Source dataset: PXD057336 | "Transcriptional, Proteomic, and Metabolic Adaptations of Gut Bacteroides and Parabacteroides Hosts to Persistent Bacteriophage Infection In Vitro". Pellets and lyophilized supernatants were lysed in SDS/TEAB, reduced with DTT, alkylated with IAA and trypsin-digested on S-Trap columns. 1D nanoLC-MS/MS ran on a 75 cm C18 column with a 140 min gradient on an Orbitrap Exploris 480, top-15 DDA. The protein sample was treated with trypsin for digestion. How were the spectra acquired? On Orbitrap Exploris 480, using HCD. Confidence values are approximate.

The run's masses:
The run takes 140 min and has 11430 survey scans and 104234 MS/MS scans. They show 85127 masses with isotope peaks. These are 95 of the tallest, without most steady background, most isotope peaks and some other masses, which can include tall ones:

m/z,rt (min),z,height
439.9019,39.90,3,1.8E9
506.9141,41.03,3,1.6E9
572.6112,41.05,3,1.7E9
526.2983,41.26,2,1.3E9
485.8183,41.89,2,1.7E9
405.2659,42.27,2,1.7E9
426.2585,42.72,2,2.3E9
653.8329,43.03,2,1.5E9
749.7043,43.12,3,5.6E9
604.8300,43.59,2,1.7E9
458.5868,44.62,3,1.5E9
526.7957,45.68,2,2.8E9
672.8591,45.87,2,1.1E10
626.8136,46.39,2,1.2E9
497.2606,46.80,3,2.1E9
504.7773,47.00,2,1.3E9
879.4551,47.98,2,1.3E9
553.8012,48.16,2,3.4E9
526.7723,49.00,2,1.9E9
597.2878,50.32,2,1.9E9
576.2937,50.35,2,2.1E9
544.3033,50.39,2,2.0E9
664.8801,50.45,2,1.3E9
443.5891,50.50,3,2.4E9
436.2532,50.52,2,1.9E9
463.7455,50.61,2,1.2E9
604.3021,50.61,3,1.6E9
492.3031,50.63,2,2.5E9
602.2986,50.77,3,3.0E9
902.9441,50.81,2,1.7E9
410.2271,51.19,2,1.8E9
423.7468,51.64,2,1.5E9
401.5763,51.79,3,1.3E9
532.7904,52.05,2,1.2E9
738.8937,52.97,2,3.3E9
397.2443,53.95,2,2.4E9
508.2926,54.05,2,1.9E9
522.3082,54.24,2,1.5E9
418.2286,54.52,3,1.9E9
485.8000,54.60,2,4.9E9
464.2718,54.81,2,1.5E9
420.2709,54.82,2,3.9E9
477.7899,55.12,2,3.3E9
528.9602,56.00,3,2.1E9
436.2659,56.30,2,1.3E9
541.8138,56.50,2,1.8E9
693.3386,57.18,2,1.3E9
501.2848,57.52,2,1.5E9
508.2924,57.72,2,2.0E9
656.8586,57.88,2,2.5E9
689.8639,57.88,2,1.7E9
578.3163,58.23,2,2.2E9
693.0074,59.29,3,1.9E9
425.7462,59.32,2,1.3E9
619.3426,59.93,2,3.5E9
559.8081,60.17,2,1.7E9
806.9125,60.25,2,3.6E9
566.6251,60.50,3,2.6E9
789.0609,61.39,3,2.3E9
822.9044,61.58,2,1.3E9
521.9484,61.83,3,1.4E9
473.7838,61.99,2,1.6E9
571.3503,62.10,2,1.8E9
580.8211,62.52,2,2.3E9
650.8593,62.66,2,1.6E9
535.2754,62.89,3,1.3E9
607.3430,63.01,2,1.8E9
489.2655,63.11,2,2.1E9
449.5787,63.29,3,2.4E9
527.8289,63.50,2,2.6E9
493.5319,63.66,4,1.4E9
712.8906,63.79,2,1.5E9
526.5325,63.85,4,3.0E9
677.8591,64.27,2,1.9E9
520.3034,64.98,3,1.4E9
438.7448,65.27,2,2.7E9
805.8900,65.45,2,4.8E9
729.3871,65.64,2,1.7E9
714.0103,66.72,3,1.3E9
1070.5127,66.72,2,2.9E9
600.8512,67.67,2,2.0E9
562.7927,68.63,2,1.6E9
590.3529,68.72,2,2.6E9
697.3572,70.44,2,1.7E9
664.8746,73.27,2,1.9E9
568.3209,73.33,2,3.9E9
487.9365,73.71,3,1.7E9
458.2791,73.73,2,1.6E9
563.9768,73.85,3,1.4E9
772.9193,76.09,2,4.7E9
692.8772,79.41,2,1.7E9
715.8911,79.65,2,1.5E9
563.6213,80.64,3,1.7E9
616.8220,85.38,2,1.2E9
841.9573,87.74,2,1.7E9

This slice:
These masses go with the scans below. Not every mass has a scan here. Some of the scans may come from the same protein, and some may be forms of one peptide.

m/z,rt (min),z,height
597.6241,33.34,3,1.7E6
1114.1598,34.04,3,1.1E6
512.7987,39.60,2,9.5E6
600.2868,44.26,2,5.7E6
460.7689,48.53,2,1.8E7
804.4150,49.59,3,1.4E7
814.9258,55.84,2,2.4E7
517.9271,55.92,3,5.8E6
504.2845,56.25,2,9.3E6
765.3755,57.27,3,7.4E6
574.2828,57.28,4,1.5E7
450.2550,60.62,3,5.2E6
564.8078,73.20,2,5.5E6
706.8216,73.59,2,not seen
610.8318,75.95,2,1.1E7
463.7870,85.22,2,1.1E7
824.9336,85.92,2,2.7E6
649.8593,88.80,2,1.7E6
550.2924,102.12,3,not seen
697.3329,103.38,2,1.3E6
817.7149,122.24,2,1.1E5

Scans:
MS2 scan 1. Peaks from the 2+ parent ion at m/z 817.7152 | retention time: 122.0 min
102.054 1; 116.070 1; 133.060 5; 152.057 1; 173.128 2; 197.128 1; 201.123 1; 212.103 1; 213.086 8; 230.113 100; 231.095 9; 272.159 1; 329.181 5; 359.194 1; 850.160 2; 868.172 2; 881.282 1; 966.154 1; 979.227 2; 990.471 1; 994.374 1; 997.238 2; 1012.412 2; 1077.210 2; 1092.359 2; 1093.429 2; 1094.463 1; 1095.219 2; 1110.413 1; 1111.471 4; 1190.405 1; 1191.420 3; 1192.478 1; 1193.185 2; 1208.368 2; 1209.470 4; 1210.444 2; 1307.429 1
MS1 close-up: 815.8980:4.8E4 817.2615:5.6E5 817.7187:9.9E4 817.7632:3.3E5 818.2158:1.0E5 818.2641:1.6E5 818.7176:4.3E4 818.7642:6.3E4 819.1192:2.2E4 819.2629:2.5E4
Fragment ions: no assignments
Best match: unassigned

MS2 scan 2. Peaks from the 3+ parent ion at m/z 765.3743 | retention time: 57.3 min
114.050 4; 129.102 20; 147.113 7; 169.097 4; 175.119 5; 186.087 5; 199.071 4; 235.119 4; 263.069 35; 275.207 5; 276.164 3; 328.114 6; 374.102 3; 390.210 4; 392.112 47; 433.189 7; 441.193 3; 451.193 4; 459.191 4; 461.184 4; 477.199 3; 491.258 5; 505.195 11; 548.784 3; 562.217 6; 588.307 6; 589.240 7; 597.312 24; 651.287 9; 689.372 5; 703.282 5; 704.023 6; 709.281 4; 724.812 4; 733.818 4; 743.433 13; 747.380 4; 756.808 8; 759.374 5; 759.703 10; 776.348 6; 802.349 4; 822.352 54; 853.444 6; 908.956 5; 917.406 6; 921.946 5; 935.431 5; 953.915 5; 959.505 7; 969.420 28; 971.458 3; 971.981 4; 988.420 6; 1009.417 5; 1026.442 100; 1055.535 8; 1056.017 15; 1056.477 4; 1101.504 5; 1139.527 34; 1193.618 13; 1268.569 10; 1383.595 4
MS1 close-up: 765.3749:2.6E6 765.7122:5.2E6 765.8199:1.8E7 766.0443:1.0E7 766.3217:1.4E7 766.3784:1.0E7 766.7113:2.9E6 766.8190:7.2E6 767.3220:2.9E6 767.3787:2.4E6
Fragment ions:
147.113,y1
275.207,y2
689.372,y10²⁺
263.069,b2
953.915,b15²⁺
129.102,y1-H2O
199.071,b2-CH4SO
759.374,prec-H2O³⁺
759.703,prec-NH3³⁺
Best match: M[+15.9949]DTDDIIPEYRFEHQLKK
How sure: probable
Likely co-fragmented peptide: M[+15.9949]DELGFGNC[+57.0215]TNTR (2+, m/z 765.82): y1 175.119, y3 390.210, b3 392.112, y4 491.258, b4 505.195, b5 562.217, y5 651.287, b6 709.281, y7 822.352, y8 969.420, y9 1026.442, y10 1139.527, y11 1268.569, y12 1383.595

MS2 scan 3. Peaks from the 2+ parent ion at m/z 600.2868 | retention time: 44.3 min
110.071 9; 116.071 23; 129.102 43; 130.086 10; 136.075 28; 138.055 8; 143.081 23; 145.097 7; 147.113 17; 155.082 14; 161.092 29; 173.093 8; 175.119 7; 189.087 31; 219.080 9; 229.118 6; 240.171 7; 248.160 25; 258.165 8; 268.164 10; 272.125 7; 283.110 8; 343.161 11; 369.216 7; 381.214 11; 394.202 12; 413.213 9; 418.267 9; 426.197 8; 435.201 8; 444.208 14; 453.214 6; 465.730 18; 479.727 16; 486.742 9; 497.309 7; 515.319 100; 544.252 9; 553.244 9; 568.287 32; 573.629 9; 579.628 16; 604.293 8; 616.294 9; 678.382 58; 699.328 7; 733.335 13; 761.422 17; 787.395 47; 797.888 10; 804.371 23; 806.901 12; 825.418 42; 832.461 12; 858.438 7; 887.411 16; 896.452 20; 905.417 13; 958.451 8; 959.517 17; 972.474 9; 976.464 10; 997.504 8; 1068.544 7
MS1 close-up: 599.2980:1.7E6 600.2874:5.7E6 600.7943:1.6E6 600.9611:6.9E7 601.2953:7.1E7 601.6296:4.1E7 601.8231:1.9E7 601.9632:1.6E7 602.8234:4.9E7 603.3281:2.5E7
Fragment ions: no assignments
Best match: no confident match
Several fragments fit a peptide of similar m/z: STTDKAEATAM[+15.9949]YPGITK (3+, m/z 600.96): y1 147.113, b2 189.087, y2 248.160, y4 418.267, y5 515.319, b6 604.293, y6 678.382, b7 733.335, b8 804.371, y7 825.418, y8 896.452, b9 905.417, b10 976.464, y9 997.504, y10 1068.544

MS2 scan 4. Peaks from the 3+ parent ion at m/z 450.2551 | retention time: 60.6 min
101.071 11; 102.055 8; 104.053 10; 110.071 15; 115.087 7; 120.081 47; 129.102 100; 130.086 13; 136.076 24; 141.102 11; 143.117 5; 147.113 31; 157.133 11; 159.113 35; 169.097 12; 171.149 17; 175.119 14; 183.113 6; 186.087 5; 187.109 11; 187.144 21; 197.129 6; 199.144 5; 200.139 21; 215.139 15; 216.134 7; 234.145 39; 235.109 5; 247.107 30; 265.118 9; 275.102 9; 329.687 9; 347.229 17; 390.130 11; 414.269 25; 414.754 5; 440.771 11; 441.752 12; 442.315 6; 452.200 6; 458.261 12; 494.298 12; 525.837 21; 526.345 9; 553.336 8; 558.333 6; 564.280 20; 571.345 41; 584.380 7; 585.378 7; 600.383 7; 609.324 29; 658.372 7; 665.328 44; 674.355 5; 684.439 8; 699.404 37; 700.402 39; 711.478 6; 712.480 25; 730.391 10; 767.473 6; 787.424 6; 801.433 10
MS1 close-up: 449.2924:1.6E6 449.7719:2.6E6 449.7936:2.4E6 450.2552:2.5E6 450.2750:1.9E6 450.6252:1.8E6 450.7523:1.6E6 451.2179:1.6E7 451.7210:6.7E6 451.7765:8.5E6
Fragment ions:
147.113,y1
234.145,y2
564.280,y5
665.328,y6
458.261,b4
571.345,b5
129.102,y1-H2O
130.086,y1-NH3
216.134,y2-H2O
553.336,b5-H2O
767.473,b7-H2O
Best match: KTIDIITLGC[+57.0215]SK
How sure: confident

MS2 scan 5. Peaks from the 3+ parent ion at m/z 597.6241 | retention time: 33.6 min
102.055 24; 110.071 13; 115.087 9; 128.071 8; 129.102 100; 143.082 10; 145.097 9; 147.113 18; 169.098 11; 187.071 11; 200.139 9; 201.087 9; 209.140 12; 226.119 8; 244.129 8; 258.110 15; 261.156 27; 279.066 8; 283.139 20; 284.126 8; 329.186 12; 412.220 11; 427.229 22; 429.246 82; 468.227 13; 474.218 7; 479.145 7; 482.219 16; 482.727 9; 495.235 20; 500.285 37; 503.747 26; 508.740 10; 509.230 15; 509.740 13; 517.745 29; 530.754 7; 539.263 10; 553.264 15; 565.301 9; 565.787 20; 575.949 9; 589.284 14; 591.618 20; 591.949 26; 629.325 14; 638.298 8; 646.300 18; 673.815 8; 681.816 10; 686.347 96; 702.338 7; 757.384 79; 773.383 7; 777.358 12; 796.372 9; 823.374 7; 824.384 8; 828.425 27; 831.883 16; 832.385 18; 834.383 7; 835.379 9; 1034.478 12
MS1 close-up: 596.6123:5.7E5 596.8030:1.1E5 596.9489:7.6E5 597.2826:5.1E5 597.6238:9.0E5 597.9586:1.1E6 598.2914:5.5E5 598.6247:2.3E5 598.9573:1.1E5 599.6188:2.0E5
Fragment ions: no assignments
Best match: not identified

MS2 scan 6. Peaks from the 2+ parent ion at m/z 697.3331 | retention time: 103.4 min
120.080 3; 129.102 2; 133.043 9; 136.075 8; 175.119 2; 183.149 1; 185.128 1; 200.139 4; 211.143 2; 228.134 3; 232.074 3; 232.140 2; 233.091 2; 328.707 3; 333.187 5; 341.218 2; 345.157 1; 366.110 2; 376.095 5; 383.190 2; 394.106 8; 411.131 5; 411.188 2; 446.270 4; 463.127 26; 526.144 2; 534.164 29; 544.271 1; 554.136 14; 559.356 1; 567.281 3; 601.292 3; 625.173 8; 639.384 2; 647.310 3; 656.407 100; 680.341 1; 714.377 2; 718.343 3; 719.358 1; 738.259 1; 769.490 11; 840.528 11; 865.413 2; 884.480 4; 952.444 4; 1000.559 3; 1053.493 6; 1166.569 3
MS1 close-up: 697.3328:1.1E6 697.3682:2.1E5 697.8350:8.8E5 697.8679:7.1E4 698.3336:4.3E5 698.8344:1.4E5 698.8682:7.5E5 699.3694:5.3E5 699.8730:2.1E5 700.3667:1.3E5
Fragment ions:
175.119,y1
232.140,y2
333.187,y3
446.270,y4
559.356,y5
656.407,y6
328.707,y6²⁺
769.490,y7
840.528,y8
1000.559,y9
394.106,b3
554.136,b4
625.173,b5
738.259,b6
639.384,y6-NH3
376.095,b3-H2O
366.110,a3
526.144,a4
183.149,int. IP-CO
185.128,int. AI
211.143,int. IP
232.074,int. C[+57.0215]A
345.157,int. C[+57.0215]AI
411.131,int. SYC[+57.0215]
133.043,C(cam) immonium
136.075,Y immonium
Best match: C[+39.9949]SYC[+57.0215]AIPIITGR
How sure: likely

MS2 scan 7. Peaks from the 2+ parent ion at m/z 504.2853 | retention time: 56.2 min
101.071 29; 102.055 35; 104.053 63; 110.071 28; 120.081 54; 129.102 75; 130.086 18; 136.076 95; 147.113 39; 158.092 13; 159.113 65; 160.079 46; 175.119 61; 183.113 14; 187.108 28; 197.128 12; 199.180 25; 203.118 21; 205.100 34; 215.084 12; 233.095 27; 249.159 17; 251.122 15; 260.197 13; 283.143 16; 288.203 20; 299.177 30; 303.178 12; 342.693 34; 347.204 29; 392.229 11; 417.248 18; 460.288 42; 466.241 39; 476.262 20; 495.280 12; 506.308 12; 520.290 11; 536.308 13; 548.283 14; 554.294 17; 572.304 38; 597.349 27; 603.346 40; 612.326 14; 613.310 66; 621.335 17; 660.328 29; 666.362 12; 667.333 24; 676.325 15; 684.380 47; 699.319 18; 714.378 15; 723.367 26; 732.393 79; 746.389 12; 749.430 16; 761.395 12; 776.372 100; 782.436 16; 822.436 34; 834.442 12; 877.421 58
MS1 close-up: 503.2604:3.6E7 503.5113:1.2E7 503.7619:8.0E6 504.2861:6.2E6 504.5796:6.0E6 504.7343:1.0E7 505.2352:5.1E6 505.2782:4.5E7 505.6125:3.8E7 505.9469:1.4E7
Fragment ions:
175.119,y1
347.204,y3
460.288,y4
597.349,y5
299.177,y5²⁺
684.380,y6
342.693,y6²⁺
392.229,y7²⁺
548.283,b5
158.092,y1-NH3
666.362,y6-H2O
197.128,a2
520.290,a5
495.280,prec-H2O²⁺
101.071,Q immonium
110.071,H immonium
Best match: [-17.0265]-QLVSHLTAR
How sure: confident
Likely co-fragmented peptide: MTYFYGAR (2+, m/z 504.73): b2 233.095, y3 303.178, y4 466.241, y5 613.310, y6 776.372, y7 877.421

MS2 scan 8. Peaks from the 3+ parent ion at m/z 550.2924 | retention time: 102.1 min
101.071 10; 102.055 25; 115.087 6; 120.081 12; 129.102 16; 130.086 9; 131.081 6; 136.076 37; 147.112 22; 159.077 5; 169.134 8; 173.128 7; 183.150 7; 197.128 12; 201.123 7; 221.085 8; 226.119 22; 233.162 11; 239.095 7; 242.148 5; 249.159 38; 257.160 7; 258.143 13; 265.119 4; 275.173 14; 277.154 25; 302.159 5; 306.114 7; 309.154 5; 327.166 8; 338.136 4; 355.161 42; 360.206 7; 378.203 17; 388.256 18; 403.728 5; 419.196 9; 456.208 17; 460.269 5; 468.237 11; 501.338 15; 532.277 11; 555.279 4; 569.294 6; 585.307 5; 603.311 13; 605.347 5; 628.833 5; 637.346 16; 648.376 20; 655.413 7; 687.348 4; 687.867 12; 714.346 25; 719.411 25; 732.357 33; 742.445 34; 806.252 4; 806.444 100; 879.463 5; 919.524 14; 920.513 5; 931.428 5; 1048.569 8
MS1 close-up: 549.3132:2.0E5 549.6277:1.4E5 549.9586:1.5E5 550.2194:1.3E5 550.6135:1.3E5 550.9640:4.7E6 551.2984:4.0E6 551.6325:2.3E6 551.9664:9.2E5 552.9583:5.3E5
Fragment ions:
147.112,y1
275.173,y2
388.256,y3
648.376,y5
687.348,b6
129.102,y1-H2O
130.086,y1-NH3
257.160,y2-H2O
258.143,y2-NH3
101.071,Q immonium
136.076,Y immonium
Best match: TPDYIPNISPYIQK
How sure: probable
Likely co-fragmented peptide: LYTPQEISAM[+15.9949]ILQK (3+, m/z 550.96): b2 277.154, b3 378.203, y4 501.338, y6 719.411, b6 732.357, y7 806.444, y9 1048.569

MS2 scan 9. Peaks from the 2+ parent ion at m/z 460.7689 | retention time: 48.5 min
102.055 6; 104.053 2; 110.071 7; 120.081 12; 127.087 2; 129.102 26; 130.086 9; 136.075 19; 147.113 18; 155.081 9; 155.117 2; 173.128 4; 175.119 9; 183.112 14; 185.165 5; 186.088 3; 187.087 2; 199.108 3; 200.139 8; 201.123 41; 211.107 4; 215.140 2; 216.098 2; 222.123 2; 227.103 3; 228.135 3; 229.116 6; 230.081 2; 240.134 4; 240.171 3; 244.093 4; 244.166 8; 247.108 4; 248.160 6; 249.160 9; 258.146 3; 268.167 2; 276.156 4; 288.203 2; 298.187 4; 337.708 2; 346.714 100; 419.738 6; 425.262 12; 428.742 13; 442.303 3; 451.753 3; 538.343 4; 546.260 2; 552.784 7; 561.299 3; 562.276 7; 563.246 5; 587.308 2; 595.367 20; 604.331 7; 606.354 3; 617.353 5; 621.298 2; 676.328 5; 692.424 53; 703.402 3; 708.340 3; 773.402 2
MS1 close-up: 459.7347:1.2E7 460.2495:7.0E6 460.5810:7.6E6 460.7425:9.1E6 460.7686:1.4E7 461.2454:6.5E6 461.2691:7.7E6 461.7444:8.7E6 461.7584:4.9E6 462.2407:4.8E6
Fragment ions:
175.119,y1
288.203,y2
425.262,y3
538.343,y4
595.367,y5
298.187,y5²⁺
692.424,y6
346.714,y6²⁺
229.116,b2
211.107,b2-H2O
102.055,a1
201.123,a2
127.087,int. PG-CO
155.081,int. PG
268.167,int. PGI
110.071,H immonium
Best match: EVPGIHLR
How sure: confident

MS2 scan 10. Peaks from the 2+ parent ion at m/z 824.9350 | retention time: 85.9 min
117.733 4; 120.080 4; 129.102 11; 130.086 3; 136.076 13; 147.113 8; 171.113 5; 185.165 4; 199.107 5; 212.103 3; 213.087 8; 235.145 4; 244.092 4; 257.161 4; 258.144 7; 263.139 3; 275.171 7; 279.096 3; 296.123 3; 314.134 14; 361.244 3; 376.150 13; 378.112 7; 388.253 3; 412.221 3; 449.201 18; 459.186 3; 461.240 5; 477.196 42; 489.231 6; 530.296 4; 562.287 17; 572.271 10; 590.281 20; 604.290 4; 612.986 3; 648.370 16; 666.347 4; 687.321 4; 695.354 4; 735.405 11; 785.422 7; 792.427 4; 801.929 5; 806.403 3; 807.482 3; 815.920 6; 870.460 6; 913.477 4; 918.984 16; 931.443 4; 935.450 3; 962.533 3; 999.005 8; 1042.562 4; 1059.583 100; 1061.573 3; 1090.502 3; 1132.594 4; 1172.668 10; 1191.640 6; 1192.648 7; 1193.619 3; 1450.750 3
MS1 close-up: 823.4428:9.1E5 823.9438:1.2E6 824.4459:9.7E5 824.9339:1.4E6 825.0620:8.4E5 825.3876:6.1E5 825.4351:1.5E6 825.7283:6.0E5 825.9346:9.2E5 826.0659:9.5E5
Same neutral mass as scan 8, at another charge, but 16 min earlier. Recurring here: that scan's y1, y2, y3 and y5.
Fragment ions:
147.113,y1
275.171,y2
388.253,y3
648.370,y5
735.405,y6
962.533,y8
1059.583,y9
530.296,y9²⁺
1172.668,y10
1450.750,y12
199.107,b2
314.134,b3
477.196,b4
590.281,b5
129.102,y1-H2O
130.086,y1-NH3
257.161,y2-H2O
258.144,y2-NH3
1042.562,y9-NH3
296.123,b3-H2O
459.186,b4-H2O
572.271,b5-H2O
171.113,a2
449.201,a4
562.287,a5
815.920,prec-H2O²⁺
212.103,int. PN
213.087,int. PD
279.096,int. DY
376.150,int. PDY
412.221,int. PNIS
461.240,int. ISPY
489.231,int. PDYI
136.076,Y immonium
Best match: TPDYIPNISPYIQK
How sure: confident

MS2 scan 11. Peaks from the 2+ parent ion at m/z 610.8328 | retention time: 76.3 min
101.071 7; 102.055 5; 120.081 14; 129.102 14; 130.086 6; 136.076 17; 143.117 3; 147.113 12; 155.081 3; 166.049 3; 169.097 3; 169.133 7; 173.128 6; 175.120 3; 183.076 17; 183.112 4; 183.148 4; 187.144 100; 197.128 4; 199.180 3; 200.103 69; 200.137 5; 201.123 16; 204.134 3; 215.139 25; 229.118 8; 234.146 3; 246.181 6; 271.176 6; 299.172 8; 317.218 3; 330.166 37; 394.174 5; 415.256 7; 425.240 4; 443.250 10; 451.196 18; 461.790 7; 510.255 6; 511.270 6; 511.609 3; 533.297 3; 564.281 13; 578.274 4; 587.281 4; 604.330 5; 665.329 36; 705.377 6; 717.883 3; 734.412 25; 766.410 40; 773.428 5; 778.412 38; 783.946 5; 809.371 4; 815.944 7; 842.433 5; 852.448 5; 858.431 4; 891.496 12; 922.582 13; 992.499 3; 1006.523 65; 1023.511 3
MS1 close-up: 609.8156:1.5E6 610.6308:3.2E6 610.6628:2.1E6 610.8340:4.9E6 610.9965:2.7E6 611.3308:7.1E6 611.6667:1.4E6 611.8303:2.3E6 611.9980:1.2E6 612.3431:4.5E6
Relative to scan 4, this peptide measures about 128.09 Da lighter. Recurring here: that scan's y1, y2, y5 and y6. Moved by the same mass: that scan's b4 to 330.166 (b3 here), b5 to 443.250 (b4 here).
Fragment ions:
147.113,y1
234.146,y2
394.174,y3
451.196,y4
564.281,y5
665.329,y6
778.412,y7
891.496,y8
1006.523,y9
215.139,b2
330.166,b3
443.250,b4
129.102,y1-H2O
130.086,y1-NH3
197.128,b2-H2O
425.240,b4-H2O
187.144,a2
415.256,a4
Best match: TIDIITLGC[+57.0215]SK
How sure: confident
Likely co-fragmented peptide: EVSTTPAYEFTATDLGK (3+, m/z 610.63): y2 204.134, b2 229.118, y3 317.218, y5 533.297, y6 604.330, y7 705.377, y8 852.448

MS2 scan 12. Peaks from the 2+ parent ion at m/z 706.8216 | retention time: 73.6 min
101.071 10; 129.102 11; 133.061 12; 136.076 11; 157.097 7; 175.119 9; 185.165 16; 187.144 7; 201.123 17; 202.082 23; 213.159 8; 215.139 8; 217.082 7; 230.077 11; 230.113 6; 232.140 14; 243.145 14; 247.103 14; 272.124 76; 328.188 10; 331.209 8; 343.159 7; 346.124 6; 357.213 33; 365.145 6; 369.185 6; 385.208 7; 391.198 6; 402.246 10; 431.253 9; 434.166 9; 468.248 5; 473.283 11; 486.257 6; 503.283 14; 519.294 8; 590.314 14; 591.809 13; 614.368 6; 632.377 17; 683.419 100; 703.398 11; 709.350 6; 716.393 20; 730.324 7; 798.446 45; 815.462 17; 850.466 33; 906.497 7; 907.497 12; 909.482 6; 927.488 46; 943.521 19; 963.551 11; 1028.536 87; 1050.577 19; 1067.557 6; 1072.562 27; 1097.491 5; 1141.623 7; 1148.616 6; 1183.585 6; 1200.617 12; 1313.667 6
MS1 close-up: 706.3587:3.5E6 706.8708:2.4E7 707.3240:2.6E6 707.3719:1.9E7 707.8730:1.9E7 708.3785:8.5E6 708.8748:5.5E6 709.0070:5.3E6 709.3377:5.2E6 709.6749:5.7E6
Fragment ions:
709.350,y6
1097.491,y9
217.082,b2
129.102,y1-H2O
243.145,y2-H2O
391.198,y3-NH3
Best match: TDVDC[+57.0215]ISDVFNK
How sure: probable
Likely co-fragmented peptide: VGDITEDPIAAVGR (2+, m/z 706.87): b2 157.097, y1 175.119, y2 232.140, b3 272.124, y3 331.209, b4 385.208, y4 402.246, y5 473.283, b5 486.257, y7 683.419, b7 730.324, y8 798.446, y9 927.488, y10 1028.536, y11 1141.623, y13 1313.667

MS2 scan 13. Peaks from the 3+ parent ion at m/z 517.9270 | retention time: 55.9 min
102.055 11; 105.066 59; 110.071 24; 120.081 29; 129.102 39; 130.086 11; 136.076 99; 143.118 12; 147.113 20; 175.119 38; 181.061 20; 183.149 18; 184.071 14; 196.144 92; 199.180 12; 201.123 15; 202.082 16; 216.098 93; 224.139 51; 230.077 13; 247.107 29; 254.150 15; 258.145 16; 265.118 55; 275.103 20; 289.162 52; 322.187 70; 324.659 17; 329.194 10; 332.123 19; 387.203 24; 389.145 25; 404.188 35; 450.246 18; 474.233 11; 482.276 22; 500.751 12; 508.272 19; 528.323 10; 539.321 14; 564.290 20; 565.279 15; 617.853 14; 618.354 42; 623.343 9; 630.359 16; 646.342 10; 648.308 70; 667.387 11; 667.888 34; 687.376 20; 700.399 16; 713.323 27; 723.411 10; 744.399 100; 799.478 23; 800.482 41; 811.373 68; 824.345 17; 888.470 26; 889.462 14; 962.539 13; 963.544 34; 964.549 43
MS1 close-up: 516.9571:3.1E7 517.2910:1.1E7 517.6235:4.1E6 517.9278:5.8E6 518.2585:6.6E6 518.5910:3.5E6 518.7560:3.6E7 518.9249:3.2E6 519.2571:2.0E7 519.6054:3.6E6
Fragment ions:
175.119,y1
450.246,y4
564.290,y5
888.470,y8
230.077,b2
202.082,a2
110.071,H immonium
120.081,F immonium
Best match: NDPVHTPNLNGFAR
How sure: probable
Likely co-fragmented peptide: SQVGTLYGTLAKGPR (3+, m/z 516.62): b2 216.098, y3 329.194, y5 528.323, y8 799.478, y9 962.539

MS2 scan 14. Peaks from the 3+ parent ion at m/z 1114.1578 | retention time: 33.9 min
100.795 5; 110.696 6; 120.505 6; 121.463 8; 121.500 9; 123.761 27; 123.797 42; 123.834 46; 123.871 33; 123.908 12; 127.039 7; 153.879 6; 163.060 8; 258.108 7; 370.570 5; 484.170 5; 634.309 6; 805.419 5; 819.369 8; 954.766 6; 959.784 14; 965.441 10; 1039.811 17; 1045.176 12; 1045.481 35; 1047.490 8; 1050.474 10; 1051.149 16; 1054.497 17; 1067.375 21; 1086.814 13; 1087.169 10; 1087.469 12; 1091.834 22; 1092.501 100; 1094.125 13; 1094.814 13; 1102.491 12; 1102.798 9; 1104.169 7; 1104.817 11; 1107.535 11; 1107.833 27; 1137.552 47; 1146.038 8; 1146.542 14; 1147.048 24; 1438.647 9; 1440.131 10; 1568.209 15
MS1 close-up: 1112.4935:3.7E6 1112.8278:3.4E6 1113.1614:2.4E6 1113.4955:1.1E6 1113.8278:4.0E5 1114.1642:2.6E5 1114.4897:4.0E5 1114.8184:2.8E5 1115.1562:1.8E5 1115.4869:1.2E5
Fragment ions: no assignments
Best match: no peptide assigned

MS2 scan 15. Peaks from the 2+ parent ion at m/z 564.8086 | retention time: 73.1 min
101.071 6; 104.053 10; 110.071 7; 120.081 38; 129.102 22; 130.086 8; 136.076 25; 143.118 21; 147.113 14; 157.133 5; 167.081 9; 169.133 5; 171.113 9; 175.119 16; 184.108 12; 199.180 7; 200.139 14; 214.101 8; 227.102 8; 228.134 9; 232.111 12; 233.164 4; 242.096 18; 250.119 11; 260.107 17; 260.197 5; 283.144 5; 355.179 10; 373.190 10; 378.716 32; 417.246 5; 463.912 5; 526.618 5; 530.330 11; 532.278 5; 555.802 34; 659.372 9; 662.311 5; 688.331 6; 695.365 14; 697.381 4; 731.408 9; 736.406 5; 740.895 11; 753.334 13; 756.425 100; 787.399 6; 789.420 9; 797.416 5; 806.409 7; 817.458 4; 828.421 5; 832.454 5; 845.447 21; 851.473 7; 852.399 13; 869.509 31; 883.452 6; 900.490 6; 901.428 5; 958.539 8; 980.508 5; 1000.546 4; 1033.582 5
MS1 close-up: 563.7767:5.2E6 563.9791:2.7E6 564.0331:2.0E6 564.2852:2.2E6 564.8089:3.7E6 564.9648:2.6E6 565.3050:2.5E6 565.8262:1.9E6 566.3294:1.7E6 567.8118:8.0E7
Fragment ions:
175.119,y1
417.246,y3
530.330,y4
659.372,y5
756.425,y6
378.716,y6²⁺
869.509,y7
1000.546,y8
260.107,b2
373.190,b3
242.096,b2-H2O
355.179,b3-H2O
101.071,a1
232.111,a2
555.802,prec-H2O²⁺
227.102,int. PE
104.053,M immonium
Best match: QMLPELIER
How sure: confident

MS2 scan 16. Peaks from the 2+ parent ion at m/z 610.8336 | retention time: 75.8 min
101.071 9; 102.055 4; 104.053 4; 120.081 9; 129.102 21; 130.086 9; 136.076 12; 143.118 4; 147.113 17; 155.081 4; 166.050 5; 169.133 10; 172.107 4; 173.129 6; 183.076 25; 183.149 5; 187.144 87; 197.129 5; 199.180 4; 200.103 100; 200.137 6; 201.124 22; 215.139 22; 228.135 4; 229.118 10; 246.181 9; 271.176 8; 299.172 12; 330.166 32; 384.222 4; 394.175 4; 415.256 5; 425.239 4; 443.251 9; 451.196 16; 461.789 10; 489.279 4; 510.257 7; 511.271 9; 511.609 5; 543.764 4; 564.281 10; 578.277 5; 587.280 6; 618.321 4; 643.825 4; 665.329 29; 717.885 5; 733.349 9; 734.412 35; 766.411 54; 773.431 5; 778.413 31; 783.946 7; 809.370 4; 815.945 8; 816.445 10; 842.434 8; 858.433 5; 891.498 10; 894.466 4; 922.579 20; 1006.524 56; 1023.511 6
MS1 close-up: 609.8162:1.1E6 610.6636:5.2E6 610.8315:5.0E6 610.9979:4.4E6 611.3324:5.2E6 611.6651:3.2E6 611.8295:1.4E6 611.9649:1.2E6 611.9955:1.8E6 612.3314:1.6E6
Same precursor as scan 11 and at about the same time. Recurring here: that scan's y1, y3, y4, y5, y6, y7, y8 and y9.
Fragment ions:
147.113,y1
394.175,y3
451.196,y4
564.281,y5
665.329,y6
778.413,y7
891.498,y8
1006.524,y9
215.139,b2
330.166,b3
443.251,b4
129.102,y1-H2O
130.086,y1-NH3
197.129,b2-H2O
425.239,b4-H2O
187.144,a2
415.256,a4
Best match: TIDIITLGC[+57.0215]SK
How sure: confident

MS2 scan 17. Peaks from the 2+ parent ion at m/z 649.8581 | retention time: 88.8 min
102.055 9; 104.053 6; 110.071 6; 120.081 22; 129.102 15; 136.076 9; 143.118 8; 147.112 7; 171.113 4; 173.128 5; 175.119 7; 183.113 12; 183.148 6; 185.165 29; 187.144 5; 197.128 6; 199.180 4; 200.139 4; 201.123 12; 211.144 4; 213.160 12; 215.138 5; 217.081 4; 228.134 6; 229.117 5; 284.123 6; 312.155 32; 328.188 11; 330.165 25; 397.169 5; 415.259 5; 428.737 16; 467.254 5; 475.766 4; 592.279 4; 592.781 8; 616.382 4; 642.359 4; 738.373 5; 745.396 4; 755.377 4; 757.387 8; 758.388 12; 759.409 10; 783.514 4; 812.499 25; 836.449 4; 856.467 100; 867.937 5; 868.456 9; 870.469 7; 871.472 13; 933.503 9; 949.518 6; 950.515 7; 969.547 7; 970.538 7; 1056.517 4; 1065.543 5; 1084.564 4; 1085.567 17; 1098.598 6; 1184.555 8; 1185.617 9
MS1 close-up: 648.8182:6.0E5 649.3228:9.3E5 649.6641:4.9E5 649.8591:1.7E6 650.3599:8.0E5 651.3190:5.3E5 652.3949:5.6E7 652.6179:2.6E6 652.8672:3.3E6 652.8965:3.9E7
Fragment ions:
175.119,y1
759.409,y6
856.467,y7
428.737,y7²⁺
969.547,y8
1098.598,y9
1185.617,y10
201.123,b2
330.165,b3
183.113,b2-H2O
312.155,b3-H2O
173.128,a2
102.055,E immonium
Best match: ISEIPGVEWIR
How sure: confident

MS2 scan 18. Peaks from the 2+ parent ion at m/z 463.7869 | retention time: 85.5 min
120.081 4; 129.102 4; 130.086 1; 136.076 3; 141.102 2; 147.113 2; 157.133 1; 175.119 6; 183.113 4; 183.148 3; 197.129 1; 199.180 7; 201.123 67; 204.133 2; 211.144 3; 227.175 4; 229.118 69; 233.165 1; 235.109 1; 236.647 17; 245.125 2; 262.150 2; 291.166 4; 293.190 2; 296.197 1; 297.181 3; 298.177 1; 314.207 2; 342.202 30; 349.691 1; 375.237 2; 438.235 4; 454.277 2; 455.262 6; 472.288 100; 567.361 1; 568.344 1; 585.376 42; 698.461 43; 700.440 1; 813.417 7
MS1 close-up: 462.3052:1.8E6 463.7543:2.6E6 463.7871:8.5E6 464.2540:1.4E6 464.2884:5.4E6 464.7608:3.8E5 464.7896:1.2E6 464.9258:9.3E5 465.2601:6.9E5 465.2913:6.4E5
Fragment ions:
175.119,y1
262.150,y2
375.237,y3
472.288,y4
236.647,y4²⁺
585.376,y5
293.190,y5²⁺
698.461,y6
229.118,b2
342.202,b3
245.125,y2-NH3
454.277,y4-H2O
455.262,y4-NH3
567.361,y5-H2O
568.344,y5-NH3
201.123,a2
314.207,a3
183.148,int. LP-CO
199.180,int. LL-CO
211.144,int. LP
227.175,int. LL
298.177,int. PIS
Best match: DLLLPISR
How sure: confident

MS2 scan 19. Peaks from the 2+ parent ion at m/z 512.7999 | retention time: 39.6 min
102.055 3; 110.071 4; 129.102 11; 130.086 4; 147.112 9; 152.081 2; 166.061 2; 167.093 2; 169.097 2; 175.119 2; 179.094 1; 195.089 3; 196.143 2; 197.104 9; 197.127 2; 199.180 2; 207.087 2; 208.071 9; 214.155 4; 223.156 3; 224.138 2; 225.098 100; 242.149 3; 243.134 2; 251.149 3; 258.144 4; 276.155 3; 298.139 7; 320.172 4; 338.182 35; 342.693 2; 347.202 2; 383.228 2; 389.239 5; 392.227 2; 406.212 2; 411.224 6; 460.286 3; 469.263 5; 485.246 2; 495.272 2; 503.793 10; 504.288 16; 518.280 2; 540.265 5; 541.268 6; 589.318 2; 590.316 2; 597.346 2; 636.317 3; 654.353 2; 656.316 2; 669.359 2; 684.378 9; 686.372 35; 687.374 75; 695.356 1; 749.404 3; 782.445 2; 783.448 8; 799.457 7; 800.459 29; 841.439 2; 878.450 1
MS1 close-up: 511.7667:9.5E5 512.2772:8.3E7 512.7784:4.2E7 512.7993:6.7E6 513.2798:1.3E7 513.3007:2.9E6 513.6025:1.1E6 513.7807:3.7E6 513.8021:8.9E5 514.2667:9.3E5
Against scan 7, the neutral mass is about 17.03 Da heavier. The peaks in common include scan 7's y1, y3, y4, y5, y6, y6²⁺ and y7²⁺.
Fragment ions:
175.119,y1
347.202,y3
460.286,y4
597.346,y5
684.378,y6
342.693,y6²⁺
783.448,y7
392.227,y7²⁺
242.149,b2
224.138,b2-H2O
411.224,b4-NH3
214.155,a2
503.793,prec-H2O²⁺
504.288,prec-NH3²⁺
110.071,H immonium
Best match: QLVSHLTAR
How sure: confident
Likely co-fragmented peptide: SHIPAELEK (2+, m/z 512.28): y1 147.112, b2 225.098, y2 276.155, b3 338.182, y3 389.239, y4 518.280, y5 589.318, y6 686.372, y7 799.457

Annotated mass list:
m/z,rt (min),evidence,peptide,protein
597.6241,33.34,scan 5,unknown,-
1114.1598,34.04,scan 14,unknown,-
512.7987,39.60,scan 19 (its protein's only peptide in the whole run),QLVSHLTAR,lptG (rests on one peptide)
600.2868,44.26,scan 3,unknown,-
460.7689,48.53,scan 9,EVPGIHLR,rimO
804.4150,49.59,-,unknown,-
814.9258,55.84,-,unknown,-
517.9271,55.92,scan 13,NDPVHTPNLNGFAR,Arylsulfatase (A0A6N2X0Q4)
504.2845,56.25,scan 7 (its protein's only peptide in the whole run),[-17.0265]-QLVSHLTAR,lptG (rests on one peptide)
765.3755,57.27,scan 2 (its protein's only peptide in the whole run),M[+15.9949]DTDDIIPEYRFEHQLKK,Glycosyltransferase (A0A415LYZ2) (rests on one peptide)
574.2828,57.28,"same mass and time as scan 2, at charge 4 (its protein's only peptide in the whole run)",M[+15.9949]DTDDIIPEYRFEHQLKK,Glycosyltransferase (A0A415LYZ2) (rests on one peptide)
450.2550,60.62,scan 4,KTIDIITLGC[+57.0215]SK,rimO
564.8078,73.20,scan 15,QMLPELIER,rimO
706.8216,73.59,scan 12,TDVDC[+57.0215]ISDVFNK,Arylsulfatase (A0A6N2X0Q4)
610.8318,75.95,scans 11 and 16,TIDIITLGC[+57.0215]SK,rimO
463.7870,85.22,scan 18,DLLLPISR,Extracellular solute-binding protein (A0AAQ0LV42)
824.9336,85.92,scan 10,TPDYIPNISPYIQK,Extracellular solute-binding protein (A0AAQ0LV42)
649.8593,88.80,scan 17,ISEIPGVEWIR,rimO
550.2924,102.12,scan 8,TPDYIPNISPYIQK,Extracellular solute-binding protein (A0AAQ0LV42)
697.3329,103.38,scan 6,C[+39.9949]SYC[+57.0215]AIPIITGR (uncertain),"rimO, if the peptide is right"
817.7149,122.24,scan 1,unknown,-

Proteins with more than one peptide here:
- Scans 4, 9, 11, 15, 16 and 17: 5 peptides of Ribosomal protein uS12 methylthiotransferase RimO (rimO, A0A414LAI6, Bacteroides intestinalis). These scans cover residues 4-15, 203-222 and 283-290 of its 432 residues. Scan 6 may belong here too.
- Scans 8, 10 and 18: 2 peptides of Extracellular solute-binding protein (DWX27_05855, A0AAQ0LV42, Bacteroides intestinalis). These scans cover residues 98-105 and 110-123 of its 440 residues.
- Scans 12 and 13: 2 peptides of Arylsulfatase (BILFYP9_04051, A0A6N2X0Q4, Bacteroides intestinalis). These scans cover residues 63-76 and 124-135 of its 515 residues.